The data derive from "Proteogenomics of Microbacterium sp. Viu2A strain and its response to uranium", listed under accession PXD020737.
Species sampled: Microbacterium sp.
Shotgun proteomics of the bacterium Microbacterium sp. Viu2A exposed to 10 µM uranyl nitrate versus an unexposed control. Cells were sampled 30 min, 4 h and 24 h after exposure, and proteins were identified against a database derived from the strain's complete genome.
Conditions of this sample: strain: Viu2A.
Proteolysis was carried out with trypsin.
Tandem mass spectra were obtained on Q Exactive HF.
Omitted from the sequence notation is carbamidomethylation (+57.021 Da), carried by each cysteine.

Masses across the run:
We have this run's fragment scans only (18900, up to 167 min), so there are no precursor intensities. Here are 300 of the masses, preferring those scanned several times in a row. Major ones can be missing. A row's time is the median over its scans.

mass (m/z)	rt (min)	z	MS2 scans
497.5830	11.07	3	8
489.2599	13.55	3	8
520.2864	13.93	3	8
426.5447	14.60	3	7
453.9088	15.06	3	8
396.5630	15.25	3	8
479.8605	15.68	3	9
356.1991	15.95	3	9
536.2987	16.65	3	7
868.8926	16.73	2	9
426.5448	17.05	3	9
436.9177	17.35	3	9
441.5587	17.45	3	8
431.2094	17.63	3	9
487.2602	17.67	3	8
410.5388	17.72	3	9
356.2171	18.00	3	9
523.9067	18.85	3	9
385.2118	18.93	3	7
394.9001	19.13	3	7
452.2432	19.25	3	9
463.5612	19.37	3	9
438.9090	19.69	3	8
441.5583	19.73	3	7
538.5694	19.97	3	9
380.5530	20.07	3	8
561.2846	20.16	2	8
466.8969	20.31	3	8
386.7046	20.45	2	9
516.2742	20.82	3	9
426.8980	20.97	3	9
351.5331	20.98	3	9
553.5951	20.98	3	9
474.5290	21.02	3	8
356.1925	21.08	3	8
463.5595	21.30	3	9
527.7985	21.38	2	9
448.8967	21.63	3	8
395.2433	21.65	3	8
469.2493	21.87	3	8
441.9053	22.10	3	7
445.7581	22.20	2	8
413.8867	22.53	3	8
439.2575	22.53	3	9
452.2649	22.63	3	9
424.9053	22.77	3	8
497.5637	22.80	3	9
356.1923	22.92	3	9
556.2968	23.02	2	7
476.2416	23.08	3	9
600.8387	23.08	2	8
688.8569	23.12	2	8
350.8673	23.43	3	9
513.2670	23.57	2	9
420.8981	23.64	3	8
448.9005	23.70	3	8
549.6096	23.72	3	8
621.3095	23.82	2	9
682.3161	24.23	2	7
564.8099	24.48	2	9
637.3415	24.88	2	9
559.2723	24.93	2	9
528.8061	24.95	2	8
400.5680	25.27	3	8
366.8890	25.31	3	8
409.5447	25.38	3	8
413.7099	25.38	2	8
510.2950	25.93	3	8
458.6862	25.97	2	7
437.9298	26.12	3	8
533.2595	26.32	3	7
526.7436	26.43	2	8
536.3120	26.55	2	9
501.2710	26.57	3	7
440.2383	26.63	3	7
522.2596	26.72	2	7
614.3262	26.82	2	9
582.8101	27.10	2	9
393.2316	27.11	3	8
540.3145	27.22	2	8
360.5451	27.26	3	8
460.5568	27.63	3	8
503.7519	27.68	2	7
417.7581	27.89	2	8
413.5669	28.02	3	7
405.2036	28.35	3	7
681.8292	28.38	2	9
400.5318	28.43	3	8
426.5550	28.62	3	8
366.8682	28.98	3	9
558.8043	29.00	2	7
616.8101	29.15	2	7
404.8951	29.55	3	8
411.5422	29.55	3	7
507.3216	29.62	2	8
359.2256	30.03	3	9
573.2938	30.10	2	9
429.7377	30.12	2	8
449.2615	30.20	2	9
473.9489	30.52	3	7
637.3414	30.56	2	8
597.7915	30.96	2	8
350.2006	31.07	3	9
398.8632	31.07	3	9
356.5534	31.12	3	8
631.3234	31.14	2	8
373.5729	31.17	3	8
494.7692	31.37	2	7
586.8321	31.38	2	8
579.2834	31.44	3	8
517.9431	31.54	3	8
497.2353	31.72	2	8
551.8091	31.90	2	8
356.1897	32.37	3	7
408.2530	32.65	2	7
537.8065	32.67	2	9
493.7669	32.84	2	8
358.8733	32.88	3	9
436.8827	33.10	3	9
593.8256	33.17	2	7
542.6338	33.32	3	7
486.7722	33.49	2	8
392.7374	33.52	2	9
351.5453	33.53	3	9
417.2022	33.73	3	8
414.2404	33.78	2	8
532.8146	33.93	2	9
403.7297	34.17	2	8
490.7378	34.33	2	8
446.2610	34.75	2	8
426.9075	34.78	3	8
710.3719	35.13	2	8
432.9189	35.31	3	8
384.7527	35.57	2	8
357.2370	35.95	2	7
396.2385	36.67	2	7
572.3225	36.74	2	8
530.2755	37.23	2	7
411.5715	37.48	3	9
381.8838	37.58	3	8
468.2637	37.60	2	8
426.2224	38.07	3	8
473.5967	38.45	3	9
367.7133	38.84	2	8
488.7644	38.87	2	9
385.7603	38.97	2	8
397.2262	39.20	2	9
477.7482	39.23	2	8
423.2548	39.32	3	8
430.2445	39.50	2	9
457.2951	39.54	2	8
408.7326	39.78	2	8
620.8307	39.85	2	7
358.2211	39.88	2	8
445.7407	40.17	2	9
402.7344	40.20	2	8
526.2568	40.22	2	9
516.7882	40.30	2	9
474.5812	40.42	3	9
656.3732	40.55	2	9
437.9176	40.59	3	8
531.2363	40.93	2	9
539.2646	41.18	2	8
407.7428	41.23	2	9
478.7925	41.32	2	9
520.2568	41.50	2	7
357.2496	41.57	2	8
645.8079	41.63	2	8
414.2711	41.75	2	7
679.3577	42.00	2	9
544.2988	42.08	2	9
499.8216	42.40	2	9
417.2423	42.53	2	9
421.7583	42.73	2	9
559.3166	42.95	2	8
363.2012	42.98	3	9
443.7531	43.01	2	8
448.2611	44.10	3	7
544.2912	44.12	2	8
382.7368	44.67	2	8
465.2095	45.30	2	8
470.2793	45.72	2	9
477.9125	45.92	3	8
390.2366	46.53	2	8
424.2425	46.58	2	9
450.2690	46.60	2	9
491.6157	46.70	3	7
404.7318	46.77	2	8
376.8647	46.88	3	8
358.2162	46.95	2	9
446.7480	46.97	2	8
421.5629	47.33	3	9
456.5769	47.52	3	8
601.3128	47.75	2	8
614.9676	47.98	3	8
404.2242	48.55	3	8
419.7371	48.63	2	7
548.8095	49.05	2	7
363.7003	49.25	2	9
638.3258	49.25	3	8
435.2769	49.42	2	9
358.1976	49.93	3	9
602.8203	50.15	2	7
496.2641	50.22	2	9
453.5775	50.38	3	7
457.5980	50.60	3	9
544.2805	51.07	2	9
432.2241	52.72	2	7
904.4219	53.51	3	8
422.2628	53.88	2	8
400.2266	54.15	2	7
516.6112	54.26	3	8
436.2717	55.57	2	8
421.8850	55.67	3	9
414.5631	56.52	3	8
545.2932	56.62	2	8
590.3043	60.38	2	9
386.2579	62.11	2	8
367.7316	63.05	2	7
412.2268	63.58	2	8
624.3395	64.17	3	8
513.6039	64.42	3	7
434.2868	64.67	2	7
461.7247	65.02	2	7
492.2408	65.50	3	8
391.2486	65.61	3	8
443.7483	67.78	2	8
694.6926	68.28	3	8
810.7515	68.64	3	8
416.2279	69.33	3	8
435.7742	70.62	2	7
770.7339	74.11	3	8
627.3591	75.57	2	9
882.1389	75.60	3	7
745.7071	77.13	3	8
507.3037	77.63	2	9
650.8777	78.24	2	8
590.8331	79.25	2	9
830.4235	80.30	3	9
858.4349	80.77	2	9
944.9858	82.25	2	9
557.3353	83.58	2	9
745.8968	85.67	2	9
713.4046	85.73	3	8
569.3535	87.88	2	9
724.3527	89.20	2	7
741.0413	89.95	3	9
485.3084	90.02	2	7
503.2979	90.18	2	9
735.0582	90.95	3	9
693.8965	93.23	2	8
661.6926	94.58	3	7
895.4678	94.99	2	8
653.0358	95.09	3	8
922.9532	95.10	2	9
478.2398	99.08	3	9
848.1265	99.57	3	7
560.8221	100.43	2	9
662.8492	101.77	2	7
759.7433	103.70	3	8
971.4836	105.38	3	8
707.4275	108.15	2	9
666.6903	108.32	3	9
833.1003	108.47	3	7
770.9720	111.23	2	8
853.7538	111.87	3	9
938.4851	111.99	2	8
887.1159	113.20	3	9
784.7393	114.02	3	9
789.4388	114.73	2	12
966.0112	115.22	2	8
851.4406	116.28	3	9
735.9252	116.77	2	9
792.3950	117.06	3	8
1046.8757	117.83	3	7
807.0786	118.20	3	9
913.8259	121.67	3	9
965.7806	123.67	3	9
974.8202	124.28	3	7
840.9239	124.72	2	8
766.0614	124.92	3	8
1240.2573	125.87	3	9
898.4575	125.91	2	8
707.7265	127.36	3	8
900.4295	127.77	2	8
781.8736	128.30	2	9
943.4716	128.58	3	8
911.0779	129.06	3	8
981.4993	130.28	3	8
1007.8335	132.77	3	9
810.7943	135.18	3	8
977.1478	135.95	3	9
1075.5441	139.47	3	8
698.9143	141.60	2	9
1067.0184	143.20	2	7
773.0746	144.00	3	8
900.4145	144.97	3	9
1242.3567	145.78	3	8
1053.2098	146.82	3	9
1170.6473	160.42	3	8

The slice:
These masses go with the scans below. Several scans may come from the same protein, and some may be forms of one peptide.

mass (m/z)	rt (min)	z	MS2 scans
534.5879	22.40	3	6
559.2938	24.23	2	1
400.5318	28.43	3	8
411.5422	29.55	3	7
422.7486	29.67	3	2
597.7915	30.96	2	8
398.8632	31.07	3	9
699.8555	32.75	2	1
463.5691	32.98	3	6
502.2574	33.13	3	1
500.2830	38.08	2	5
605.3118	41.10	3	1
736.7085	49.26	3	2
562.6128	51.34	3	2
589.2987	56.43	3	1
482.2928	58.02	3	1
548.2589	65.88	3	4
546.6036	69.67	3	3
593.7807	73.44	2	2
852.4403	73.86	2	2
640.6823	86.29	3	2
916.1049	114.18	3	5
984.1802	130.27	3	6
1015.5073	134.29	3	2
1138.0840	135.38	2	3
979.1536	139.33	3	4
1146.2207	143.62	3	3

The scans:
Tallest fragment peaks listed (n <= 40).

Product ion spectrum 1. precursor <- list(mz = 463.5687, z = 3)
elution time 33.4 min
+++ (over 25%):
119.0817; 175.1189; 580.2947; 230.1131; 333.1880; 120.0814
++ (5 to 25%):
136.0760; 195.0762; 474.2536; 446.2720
Candidates, best first: {"TQPDFVRPDSAR": "90%"}
From: Methionine--tRNA ligase (metG, A0AAD3X567, Microbacterium maritypicum)
Annotation: 120.0814: imm. F, 175.1189: y1+, 230.1131: b2+, 333.1880: y3+, 474.2536: y8++, 580.2947: y10++

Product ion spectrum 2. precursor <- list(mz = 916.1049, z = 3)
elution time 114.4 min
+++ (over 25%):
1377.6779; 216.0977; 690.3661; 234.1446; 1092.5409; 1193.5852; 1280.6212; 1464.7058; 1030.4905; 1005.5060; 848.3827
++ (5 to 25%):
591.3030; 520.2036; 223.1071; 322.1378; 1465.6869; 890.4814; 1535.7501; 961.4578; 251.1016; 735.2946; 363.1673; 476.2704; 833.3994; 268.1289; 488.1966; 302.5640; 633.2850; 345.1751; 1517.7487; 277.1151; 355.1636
Candidates, best first: {"SQFEQDILSYASPSTSDSIVDLESK": "99%"}
From: Aconitate hydratase A (F6W70_08850, A0AAD3X587, Microbacterium maritypicum)
Annotation: 216.0977: b2+, 223.1071: internal-SY-CO, 234.1446: y2+, 251.1016: internal-SY, 322.1378: internal-SYA, 345.1751: y3-H2O+, 363.1673: b3+, 476.2704: y4+, 488.1966: internal-PSTSD, 520.2036: internal-FEQD, 591.3030: y5+, 690.3661: y6+, 735.2946: b6+, 848.3827: b7+, 890.4814: y8+, 961.4578: b8+, 1005.5060: y9+, 1030.4905: b9-H2O+, 1092.5409: y10+, 1193.5852: y11+, 1280.6212: y12+, 1377.6779: y13+, 1464.7058: y14+, 1535.7501: y15+

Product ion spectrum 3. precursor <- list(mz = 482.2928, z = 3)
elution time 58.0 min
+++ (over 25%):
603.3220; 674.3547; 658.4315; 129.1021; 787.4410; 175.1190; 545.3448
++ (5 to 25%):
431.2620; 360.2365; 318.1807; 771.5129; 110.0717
Candidates, best first: {"KVFGIILAGGEGKR": "90%"}
From: Glucose-1-phosphate adenylyltransferase (glgC, A0ACD4BAA2, Microbacterium maritypicum)
Annotation: 175.1190: y1+, 318.1807: internal-FGI, 360.2365: y3+, 431.2620: internal-FGII, 545.3448: b5+, 603.3220: y6+, 658.4315: b6+, 674.3547: y7+, 771.5129: b7+, 787.4410: y8+

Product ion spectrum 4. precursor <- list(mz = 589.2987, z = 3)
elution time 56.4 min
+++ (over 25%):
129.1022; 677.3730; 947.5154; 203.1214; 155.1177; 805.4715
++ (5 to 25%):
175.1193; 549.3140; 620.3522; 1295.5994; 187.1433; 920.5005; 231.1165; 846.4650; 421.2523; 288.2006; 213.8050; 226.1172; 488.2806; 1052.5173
Candidates, best first: {"KTLQDEMDKGAQVFR": "90%"}
From: Succinate dehydrogenase flavoprotein subunit (sdhA, A0A4Y4B7Z2, Microbacterium maritypicum)
Annotation: 175.1193: y1+, 421.2523: y3+, 549.3140: y4+, 620.3522: y5+, 677.3730: y6+, 805.4715: y7+, 920.5005: y8+, 1295.5994: y11+

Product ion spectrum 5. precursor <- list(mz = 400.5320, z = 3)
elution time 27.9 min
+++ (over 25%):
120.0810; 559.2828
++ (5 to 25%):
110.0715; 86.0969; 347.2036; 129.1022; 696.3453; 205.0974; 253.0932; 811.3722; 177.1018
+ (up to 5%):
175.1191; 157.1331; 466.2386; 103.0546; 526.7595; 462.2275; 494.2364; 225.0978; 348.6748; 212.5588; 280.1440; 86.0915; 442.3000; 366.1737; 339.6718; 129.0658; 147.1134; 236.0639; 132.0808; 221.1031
Candidates, best first: {"FGAIDHPDTAR": "99%"}
From: Phosphoribosylformylglycinamidine synthase subunit PurL (purL, A0AAJ5VBL7, Microbacterium maritypicum)
Annotation: 86.0969: imm. L/I, 110.0715: imm. H, 120.0810: imm. F, 129.0658: internal-GA, 175.1191: y1+, 177.1018: a2+, 205.0974: b2+, 225.0978: internal-DH-CO, 253.0932: internal-DH, 280.1440: y5++, 339.6718: y6-H2O++, 347.2036: y3+, 348.6748: y6++, 462.2275: y4+, 526.7595: y10++, 559.2828: y5+, 696.3453: y6+, 811.3722: y7+

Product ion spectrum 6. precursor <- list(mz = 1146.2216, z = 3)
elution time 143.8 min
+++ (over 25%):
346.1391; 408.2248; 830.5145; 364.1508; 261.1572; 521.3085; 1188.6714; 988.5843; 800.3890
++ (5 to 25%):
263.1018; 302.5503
Candidates, best first: {"DFTLPGGPQSYIYDASMNYQAEGTPLVIFGGK": "90%"}
From: Aconitate hydratase A (F6W70_08850, A0AAD3X587, Microbacterium maritypicum)
Annotation: 261.1572: y3+, 263.1018: b2+, 346.1391: b3-H2O+, 364.1508: b3+, 408.2248: y4+, 521.3085: y5+, 830.5145: y8+, 988.5843: y10+, 1188.6714: y12+

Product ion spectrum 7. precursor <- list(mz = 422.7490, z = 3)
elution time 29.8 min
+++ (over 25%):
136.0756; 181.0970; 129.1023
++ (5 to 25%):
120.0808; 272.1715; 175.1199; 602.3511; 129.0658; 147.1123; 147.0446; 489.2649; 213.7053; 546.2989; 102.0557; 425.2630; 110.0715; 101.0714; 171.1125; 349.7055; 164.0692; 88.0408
Candidates, best first: unknown

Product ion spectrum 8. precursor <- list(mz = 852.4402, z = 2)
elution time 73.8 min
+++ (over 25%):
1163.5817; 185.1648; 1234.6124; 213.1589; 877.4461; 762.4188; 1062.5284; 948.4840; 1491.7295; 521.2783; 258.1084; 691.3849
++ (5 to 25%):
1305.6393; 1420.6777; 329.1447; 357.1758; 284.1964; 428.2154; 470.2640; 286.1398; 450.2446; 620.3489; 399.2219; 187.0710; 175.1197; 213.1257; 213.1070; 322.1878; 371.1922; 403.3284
Candidates, best first: {"IVADAATNADAAVAQFR": "99%"}
From: Methionine--tRNA ligase (metG, A0AAD3X567, Microbacterium maritypicum)
Annotation: 175.1197: y1+, 185.1648: a2+, 187.0710: internal-AD, 213.1589: b2+, 258.1084: internal-ADA, 284.1964: b3+, 286.1398: internal-VAD, 322.1878: y2+, 329.1447: internal-ADAA, 357.1758: internal-VADA, 399.2219: b4+, 450.2446: y3+, 470.2640: b5+, 521.2783: y4+, 620.3489: y5+, 691.3849: y6+, 762.4188: y7+, 877.4461: y8+, 948.4840: y9+, 1062.5284: y10+, 1163.5817: y11+, 1234.6124: y12+, 1305.6393: y13+, 1420.6777: y14+, 1491.7295: y15+

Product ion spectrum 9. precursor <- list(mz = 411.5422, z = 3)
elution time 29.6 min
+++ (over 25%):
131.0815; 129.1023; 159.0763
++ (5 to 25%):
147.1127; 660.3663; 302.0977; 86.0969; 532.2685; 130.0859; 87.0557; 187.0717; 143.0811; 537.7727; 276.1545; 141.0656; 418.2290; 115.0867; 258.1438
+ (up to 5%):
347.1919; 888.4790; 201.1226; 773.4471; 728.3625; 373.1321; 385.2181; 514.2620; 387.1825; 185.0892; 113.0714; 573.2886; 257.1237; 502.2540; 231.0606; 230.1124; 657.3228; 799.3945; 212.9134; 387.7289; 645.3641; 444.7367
Candidates, best first: {"SAADDIKNAAEK": "99%"}
From: CsbD family protein (NMQ05_15320, A0ACD4B4J5, Microbacterium maritypicum)
Annotation: 86.0969: imm. L/I, 87.0557: imm. N, 115.0867: internal-AA-CO, 129.1023: y1-H2O+, 130.0859: y1-NH3+, 131.0815: a2+, 141.0656: b2-H2O+, 143.0811: internal-AA, 147.1127: y1+, 159.0763: b2+, 187.0717: internal-AD, 230.1124: b3+, 231.0606: internal-DD, 257.1237: internal-NAA, 258.1438: y2-H2O+, 276.1545: y2+, 302.0977: internal-ADD, 347.1919: y3+, 373.1321: internal-AADD, 385.2181: internal-KNAA, 418.2290: y4+, 444.7367: y8++, 502.2540: y9++, 514.2620: y5-H2O+, 532.2685: y5+, 537.7727: y10++, 573.2886: y11++, 660.3663: y6+, 773.4471: y7+, 888.4790: y8+

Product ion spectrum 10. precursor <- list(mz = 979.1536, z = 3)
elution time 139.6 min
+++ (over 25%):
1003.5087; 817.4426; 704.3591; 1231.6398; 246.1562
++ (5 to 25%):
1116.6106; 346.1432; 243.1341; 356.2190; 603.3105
Candidates, best first: {"IELAASSLDAQFESLEDLGELTEVEAR": "90%"}
From: PspA/IM30 family protein (F6W70_06225, A0AAD3X4A0, Microbacterium maritypicum)
Annotation: 243.1341: b2+, 246.1562: y2+, 356.2190: b3+, 603.3105: y5+, 704.3591: y6+, 817.4426: y7+, 1003.5087: y9+

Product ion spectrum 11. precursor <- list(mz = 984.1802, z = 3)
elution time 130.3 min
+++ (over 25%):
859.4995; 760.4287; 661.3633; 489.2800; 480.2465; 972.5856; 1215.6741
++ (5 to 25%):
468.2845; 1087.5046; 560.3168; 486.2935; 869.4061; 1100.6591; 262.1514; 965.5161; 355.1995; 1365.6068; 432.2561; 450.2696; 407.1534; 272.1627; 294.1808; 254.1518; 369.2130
Candidates, best first: {"VATITPPVGEPYEFAYDQIVVTAGAVSR": "90%"}
From: Dehydrogenase (MLI01_18460, A0A4Y4B5A4, Microbacterium maritypicum)
Annotation: 254.1518: b3-H2O+, 262.1514: y2+, 272.1627: b3+, 294.1808: internal-PPV, 432.2561: y4+, 468.2845: b5-H2O+, 480.2465: internal-PPVGE, 486.2935: b5+, 489.2800: y5+, 560.3168: y6+, 661.3633: y7+, 760.4287: y8+, 859.4995: y9+, 972.5856: y10+, 1100.6591: y11+, 1215.6741: y12+

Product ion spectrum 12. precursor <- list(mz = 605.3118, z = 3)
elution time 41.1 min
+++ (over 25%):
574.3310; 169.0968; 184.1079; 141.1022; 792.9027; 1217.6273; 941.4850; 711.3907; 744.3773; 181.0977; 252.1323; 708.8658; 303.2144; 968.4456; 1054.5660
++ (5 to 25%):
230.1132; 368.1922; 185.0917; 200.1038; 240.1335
Candidates, best first: {"AGTPAAQYLTEHGVDRK": "99%"}
From: Aconitate hydratase A (F6W70_08850, A0AAD3X587, Microbacterium maritypicum)
Annotation: 141.1022: internal-PA-CO, 169.0968: internal-PA, 200.1038: internal-AQ, 230.1132: b3+, 240.1335: internal-PAA, 303.2144: y2+, 368.1922: internal-PAAQ, 574.3310: y5+, 708.8658: y12++, 711.3907: y6+, 744.3773: y13++, 941.4850: y8+, 1054.5660: y9+, 1217.6273: y10+

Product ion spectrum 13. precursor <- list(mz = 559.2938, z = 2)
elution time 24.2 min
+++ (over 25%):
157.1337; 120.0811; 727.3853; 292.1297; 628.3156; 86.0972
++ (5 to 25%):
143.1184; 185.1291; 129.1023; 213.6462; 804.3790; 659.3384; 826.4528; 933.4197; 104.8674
Candidates, best first: {"SGFVVTTHGGR": "90%"}
From: Imidazole glycerol phosphate synthase subunit HisF (hisF, A0ACD4BB62, Microbacterium maritypicum)
Annotation: 120.0811: imm. F, 292.1297: b3+, 628.3156: y6+, 727.3853: y7+, 826.4528: y8+

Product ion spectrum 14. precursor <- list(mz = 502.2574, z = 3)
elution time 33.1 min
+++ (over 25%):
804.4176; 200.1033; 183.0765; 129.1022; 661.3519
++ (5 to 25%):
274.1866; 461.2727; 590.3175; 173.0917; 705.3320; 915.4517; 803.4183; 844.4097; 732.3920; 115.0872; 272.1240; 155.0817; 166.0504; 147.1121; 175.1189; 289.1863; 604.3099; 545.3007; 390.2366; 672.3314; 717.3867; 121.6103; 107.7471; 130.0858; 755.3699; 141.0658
Candidates, best first: {"ADDRTLTAAEATAAK": "99%"}
From: Phenylalanine--tRNA ligase beta subunit (pheT, A0A4Y4B377, Microbacterium maritypicum)
Annotation: 129.1022: y1-H2O+, 130.0858: y1-NH3+, 147.1121: y1+, 272.1240: internal-AAE, 289.1863: y3+, 390.2366: y4+, 461.2727: y5+, 590.3175: y6+, 661.3519: y7+, 672.3314: b6+, 732.3920: y8+, 755.3699: b7-H2O+, 844.4097: b8+, 915.4517: b9+

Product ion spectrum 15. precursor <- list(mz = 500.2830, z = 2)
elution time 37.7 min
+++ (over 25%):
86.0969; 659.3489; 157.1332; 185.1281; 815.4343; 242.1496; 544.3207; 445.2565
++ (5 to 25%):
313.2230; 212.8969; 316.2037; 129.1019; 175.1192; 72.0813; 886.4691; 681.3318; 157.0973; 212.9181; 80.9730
Candidates, best first: {"LAGVDVAAQR": "99%"}
From: Phenylalanine--tRNA ligase beta subunit (pheT, A0A4Y4B377, Microbacterium maritypicum)
Annotation: 72.0813: imm. V, 86.0969: imm. L/I, 129.1019: internal-GV-CO, 157.0973: internal-GV, 157.1332: a2+, 175.1192: y1+, 185.1281: b2+, 242.1496: b3+, 445.2565: y4+, 544.3207: y5+, 659.3489: y6+, 815.4343: y8+, 886.4691: y9+

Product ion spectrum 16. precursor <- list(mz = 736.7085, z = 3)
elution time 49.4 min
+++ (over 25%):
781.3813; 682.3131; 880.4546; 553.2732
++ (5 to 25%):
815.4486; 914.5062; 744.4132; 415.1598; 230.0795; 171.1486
Candidates, best first: {"LKNAM[+15.9949]VAAVNDGQVVEGGYTR": "90%"}
From: Aconitate hydratase A (F6W70_08850, A0AAD3X587, Microbacterium maritypicum)
Annotation: 230.0795: internal-ND, 415.1598: internal-NDGQ, 553.2732: y5+, 682.3131: y6+, 744.4132: b7+, 781.3813: y7+, 815.4486: b8+, 880.4546: y8+, 914.5062: b9+

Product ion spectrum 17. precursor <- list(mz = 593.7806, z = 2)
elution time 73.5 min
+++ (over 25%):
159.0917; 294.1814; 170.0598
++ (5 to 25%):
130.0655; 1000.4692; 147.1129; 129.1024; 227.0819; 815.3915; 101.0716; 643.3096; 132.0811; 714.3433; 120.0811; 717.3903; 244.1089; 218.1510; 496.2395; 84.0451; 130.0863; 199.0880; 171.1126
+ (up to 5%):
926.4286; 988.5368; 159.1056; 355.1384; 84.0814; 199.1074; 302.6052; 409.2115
Candidates, best first: {"WGQTAFSDFK": "99%"}
From: Aconitate hydratase A (F6W70_08850, A0AAD3X587, Microbacterium maritypicum)
Annotation: 84.0451: imm. Q-NH3, 84.0814: imm. K-NH3, 101.0716: imm. Q, 120.0811: imm. F, 129.1024: y1-H2O+, 130.0863: y1-NH3+, 147.1129: y1+, 159.0917: imm. W, 244.1089: b2+, 294.1814: y2+, 355.1384: b3-NH3+, 409.2115: y3+, 496.2395: y4+, 643.3096: y5+, 714.3433: y6+, 815.3915: y7+, 926.4286: y8-NH3+, 1000.4692: y9+

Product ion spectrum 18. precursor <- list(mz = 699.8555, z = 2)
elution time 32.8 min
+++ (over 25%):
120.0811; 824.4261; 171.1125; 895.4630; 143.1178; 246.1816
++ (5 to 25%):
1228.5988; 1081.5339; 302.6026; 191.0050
Candidates, best first: {"AVFADAPQHTDVK": "90%"}
From: UPF0336 protein F6W70_03100 (F6W70_03100, A0AAD3X3A7, Microbacterium maritypicum)
Annotation: 120.0811: imm. F, 143.1178: a2+, 171.1125: b2+, 246.1816: y2+, 824.4261: y7+, 895.4630: y8+, 1081.5339: y10+, 1228.5988: y11+

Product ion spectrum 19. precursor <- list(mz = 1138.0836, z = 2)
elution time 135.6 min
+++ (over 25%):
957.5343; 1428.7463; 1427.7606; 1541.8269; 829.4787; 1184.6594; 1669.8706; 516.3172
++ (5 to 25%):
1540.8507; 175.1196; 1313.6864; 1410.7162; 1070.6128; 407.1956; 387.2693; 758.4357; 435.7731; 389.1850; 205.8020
Candidates, best first: {"ASFTAEQLNENIGAALEEIVR": "99%"}
From: 50S ribosomal protein L1 (rplA, A0ACD4B4H9, Microbacterium maritypicum)
Annotation: 175.1196: y1+, 387.2693: y3+, 389.1850: b4-H2O+, 407.1956: b4+, 516.3172: y4+, 758.4357: y6+, 829.4787: y7+, 957.5343: y9+, 1070.6128: y10+, 1184.6594: y11+, 1313.6864: y12+, 1410.7162: y13-NH3+, 1427.7606: y13+, 1540.8507: y14+

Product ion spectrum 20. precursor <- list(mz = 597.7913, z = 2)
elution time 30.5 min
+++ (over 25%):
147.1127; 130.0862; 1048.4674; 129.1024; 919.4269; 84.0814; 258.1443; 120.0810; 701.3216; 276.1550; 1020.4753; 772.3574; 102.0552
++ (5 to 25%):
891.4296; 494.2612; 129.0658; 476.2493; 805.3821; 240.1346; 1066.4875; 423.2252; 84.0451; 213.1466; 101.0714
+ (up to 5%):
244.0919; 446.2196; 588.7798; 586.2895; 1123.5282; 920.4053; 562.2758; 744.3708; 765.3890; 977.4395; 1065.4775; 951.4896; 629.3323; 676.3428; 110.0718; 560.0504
Candidates, best first: {"AGDSVRDAFEK": "99%"}
From: CsbD family protein (NMQ05_15320, A0ACD4B4J5, Microbacterium maritypicum)
Annotation: 84.0451: imm. E-H2O, 84.0814: imm. K-NH3, 101.0714: a2+, 102.0552: imm. E, 120.0810: imm. F, 129.0658: b2+, 129.1024: y1-H2O+, 130.0862: y1-NH3+, 147.1127: y1+, 244.0919: b3+, 258.1443: y2-H2O+, 276.1550: y2+, 423.2252: y3+, 476.2493: y8++, 494.2612: y4+, 562.2758: y10++, 586.2895: b6+, 588.7798: parent-H2O++, 701.3216: b7+, 765.3890: y6+, 772.3574: b8+, 891.4296: a9+, 919.4269: b9+, 951.4896: y8+, 1020.4753: a10+, 1048.4674: b10+, 1123.5282: y10+

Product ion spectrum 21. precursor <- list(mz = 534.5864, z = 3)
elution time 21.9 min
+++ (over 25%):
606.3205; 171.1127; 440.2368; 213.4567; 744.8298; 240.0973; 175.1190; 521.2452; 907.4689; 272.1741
Candidates, best first: {"IGAGFDGRDGTDGHAR": "90%"}
From: Uncharacterized protein (NMQ05_14275, A0ACD4B3S5, Microbacterium maritypicum)
Annotation: 171.1127: b2+, 175.1190: y1+, 440.2368: y4+, 521.2452: y10++, 744.8298: y15++

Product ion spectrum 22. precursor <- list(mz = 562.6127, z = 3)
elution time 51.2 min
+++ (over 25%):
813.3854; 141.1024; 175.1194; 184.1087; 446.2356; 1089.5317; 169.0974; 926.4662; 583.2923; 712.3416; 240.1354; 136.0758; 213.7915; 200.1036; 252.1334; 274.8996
Against scan 12, the neutral mass is about 128.10 Da lighter. Shifted by that mass: that scan's y2+ to 175.1194 (y1+ here), y5+ to 446.2356 (y4+ here), y6+ to 583.2923 (y5+ here), y8+ to 813.3854 (y7+ here), y9+ to 926.4662 (y8+ here).
Candidates, best first: {"AGTPAAQYLTEHGVDR": "90%"}
From: Aconitate hydratase A (F6W70_08850, A0AAD3X587, Microbacterium maritypicum)
Annotation: 136.0758: imm. Y, 141.1024: internal-PA-CO, 169.0974: internal-PA, 175.1194: y1+, 200.1036: internal-AQ, 240.1354: internal-PAA, 446.2356: y4+, 583.2923: y5+, 712.3416: y6+, 813.3854: y7+, 926.4662: y8+, 1089.5317: y9+

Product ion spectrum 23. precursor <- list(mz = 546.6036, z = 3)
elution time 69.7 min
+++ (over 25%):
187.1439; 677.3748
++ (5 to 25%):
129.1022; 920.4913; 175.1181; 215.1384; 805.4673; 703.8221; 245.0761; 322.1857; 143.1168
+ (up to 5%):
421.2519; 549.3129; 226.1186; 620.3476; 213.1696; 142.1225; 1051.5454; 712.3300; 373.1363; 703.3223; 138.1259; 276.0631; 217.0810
Against scan 4, this peptide measures about 128.09 Da lighter. The peaks in common include scan 4's y1+, y3+, y4+, y5+, y6+, y7+ and y8+.
Candidates, best first: {"TLQDEMDKGAQVFR": "99%"}
From: Succinate dehydrogenase flavoprotein subunit (sdhA, A0A4Y4B7Z2, Microbacterium maritypicum)
Annotation: 175.1181: y1+, 187.1439: a2+, 215.1384: b2+, 217.0810: internal-DE-CO, 245.0761: internal-DE, 322.1857: y2+, 373.1363: internal-QDE, 421.2519: y3+, 549.3129: y4+, 620.3476: y5+, 677.3748: y6+, 703.3223: y12-H2O++, 703.8221: y12-NH3++, 712.3300: y12++, 805.4673: y7+, 920.4913: y8+, 1051.5454: y9+

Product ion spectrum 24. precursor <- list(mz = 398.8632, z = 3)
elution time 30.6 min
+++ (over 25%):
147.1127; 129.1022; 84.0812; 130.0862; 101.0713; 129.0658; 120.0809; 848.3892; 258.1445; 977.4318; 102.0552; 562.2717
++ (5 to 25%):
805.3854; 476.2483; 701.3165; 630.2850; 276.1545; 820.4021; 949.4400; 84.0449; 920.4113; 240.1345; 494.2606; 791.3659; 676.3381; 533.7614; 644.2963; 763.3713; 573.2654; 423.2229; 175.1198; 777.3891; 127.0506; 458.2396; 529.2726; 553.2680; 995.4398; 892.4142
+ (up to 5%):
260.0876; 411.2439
The same neutral mass as scan 20, at another charge and at about the same time. The peaks in common include that scan's b2+, b7+, y1+, y2+, y3+, y4+, y8++ and y10++.
Candidates, best first: {"AGDSVRDAFEK": "99%"}
From: CsbD family protein (NMQ05_15320, A0ACD4B4J5, Microbacterium maritypicum)
Annotation: 84.0449: imm. E-H2O, 84.0812: imm. K-NH3, 101.0713: a2+, 102.0552: imm. E, 120.0809: imm. F, 129.0658: b2+, 129.1022: y1-H2O+, 130.0862: y1-NH3+, 147.1127: y1+, 258.1445: y2-H2O+, 260.0876: internal-GDS, 276.1545: y2+, 423.2229: y3+, 476.2483: y8++, 494.2606: y4+, 533.7614: y9++, 553.2680: y10-H2O++, 562.2717: y10++, 701.3165: b7+

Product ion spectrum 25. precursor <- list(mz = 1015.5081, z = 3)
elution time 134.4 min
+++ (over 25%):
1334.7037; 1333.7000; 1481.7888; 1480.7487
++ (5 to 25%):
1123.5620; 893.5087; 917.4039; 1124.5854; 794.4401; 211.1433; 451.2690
Candidates, best first: {"ATIGNM[+15.9949]SPEFGSTAAIFPIDDVTLEYLR": "90%"}
From: Aconitate hydratase A (F6W70_08850, A0AAD3X587, Microbacterium maritypicum)
Annotation: 211.1433: internal-PI, 451.2690: y3+, 794.4401: y6+, 893.5087: y7+, 917.4039: b9+, 1123.5620: y9+, 1333.7000: y11+, 1334.7037: y11+ isotope

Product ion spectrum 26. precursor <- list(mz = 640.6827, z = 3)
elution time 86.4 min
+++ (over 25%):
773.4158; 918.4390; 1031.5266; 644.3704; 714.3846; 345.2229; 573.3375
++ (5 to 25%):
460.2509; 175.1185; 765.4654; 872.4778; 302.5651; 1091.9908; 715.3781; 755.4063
Candidates, best first: {"QPGRPAEAAGLVEALDAVR": "90%"}
From: Phenylalanine--tRNA ligase beta subunit (pheT, A0A4Y4B377, Microbacterium maritypicum)
Annotation: 175.1185: y1+, 345.2229: y3+, 460.2509: y4+, 573.3375: y5+, 644.3704: y6+, 755.4063: y7-H2O+, 773.4158: y7+, 872.4778: y8+, 918.4390: b10-NH3+, 1031.5266: b11-NH3+

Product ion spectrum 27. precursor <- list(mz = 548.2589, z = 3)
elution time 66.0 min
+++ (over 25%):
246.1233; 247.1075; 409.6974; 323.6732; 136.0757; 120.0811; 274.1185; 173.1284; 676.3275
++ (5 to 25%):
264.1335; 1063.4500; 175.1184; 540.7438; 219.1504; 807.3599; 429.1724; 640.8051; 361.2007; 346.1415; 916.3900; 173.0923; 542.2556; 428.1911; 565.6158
Candidates, best first: {"QYATVFDGDERWR": "99%"}
From: Aconitate hydratase A (F6W70_08850, A0AAD3X587, Microbacterium maritypicum)
Annotation: 120.0811: imm. F, 136.0757: imm. Y, 173.0923: internal-AT, 175.1184: y1+, 264.1335: a2+, 274.1185: b2-H2O+, 323.6732: y4++, 346.1415: b3-NH3+, 361.2007: y2+, 409.6974: y6++, 540.7438: y8++, 542.2556: parent-H2O+++, 640.8051: y10++, 676.3275: y11++, 807.3599: b7-H2O+, 916.3900: y7-NH3+, 1063.4500: y8-NH3+

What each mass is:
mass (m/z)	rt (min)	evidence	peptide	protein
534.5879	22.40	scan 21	IGAGFDGRDGTDGHAR	Uncharacterized protein (A0ACD4B3S5)
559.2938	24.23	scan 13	SGFVVTTHGGR	hisF
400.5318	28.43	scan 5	FGAIDHPDTAR	purL
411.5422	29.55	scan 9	SAADDIKNAAEK	CsbD family protein (A0ACD4B4J5)
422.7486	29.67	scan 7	no label	-
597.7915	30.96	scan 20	AGDSVRDAFEK	CsbD family protein (A0ACD4B4J5)
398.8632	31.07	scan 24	AGDSVRDAFEK	CsbD family protein (A0ACD4B4J5)
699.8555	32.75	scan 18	AVFADAPQHTDVK	UPF0336 protein F6W70_03100 (A0AAD3X3A7)
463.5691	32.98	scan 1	TQPDFVRPDSAR	metG
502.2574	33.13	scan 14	ADDRTLTAAEATAAK	pheT
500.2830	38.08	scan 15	LAGVDVAAQR	pheT
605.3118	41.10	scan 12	AGTPAAQYLTEHGVDRK	Aconitate hydratase A (A0AAD3X587)
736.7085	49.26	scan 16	LKNAM[+15.9949]VAAVNDGQVVEGGYTR	Aconitate hydratase A (A0AAD3X587)
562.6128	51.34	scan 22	AGTPAAQYLTEHGVDR	Aconitate hydratase A (A0AAD3X587)
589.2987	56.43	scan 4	KTLQDEMDKGAQVFR	sdhA
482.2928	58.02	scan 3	KVFGIILAGGEGKR	glgC
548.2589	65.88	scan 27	QYATVFDGDERWR	Aconitate hydratase A (A0AAD3X587)
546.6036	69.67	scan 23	TLQDEMDKGAQVFR	sdhA
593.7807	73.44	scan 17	WGQTAFSDFK	Aconitate hydratase A (A0AAD3X587)
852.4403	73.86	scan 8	IVADAATNADAAVAQFR	metG
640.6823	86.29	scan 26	QPGRPAEAAGLVEALDAVR	pheT
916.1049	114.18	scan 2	SQFEQDILSYASPSTSDSIVDLESK	Aconitate hydratase A (A0AAD3X587)
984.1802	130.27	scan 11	VATITPPVGEPYEFAYDQIVVTAGAVSR	Dehydrogenase (A0A4Y4B5A4)
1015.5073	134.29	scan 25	ATIGNM[+15.9949]SPEFGSTAAIFPIDDVTLEYLR	Aconitate hydratase A (A0AAD3X587)
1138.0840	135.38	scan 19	ASFTAEQLNENIGAALEEIVR	rplA
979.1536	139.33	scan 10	IELAASSLDAQFESLEDLGELTEVEAR	PspA/IM30 family protein (A0AAD3X4A0)
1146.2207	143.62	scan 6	DFTLPGGPQSYIYDASMNYQAEGTPLVIFGGK	Aconitate hydratase A (A0AAD3X587)

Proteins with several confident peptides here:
- Scans 1 and 8: 2 peptides of Methionine--tRNA ligase (metG, A0AAD3X567, Microbacterium maritypicum). These scans cover residues 187-198 and 396-412 of its 530 residues.
- Scans 2, 6, 12, 16, 17, 22, 25 and 27: 8 peptides of Aconitate hydratase A (F6W70_08850, A0AAD3X587, Microbacterium maritypicum). These scans cover residues 158-167, 297-324, 387-411, 647-659, 723-739 and 764-816 of its 944 residues.
- Scans 4 and 23: 2 peptides of Succinate dehydrogenase flavoprotein subunit (sdhA, A0A4Y4B7Z2, Microbacterium maritypicum). These scans cover residues 469-483 of its 608 residues.
- Scans 9, 20 and 24: 2 peptides of CsbD family protein (NMQ05_15320, A0ACD4B4J5, Microbacterium maritypicum). These scans cover residues 2-13 and 58-68 of its 68 residues.
- Scans 14, 15 and 26: 3 peptides of Phenylalanine--tRNA ligase beta subunit (pheT, A0A4Y4B377, Microbacterium maritypicum). These scans cover residues 645-663 and 805-829 of its 836 residues.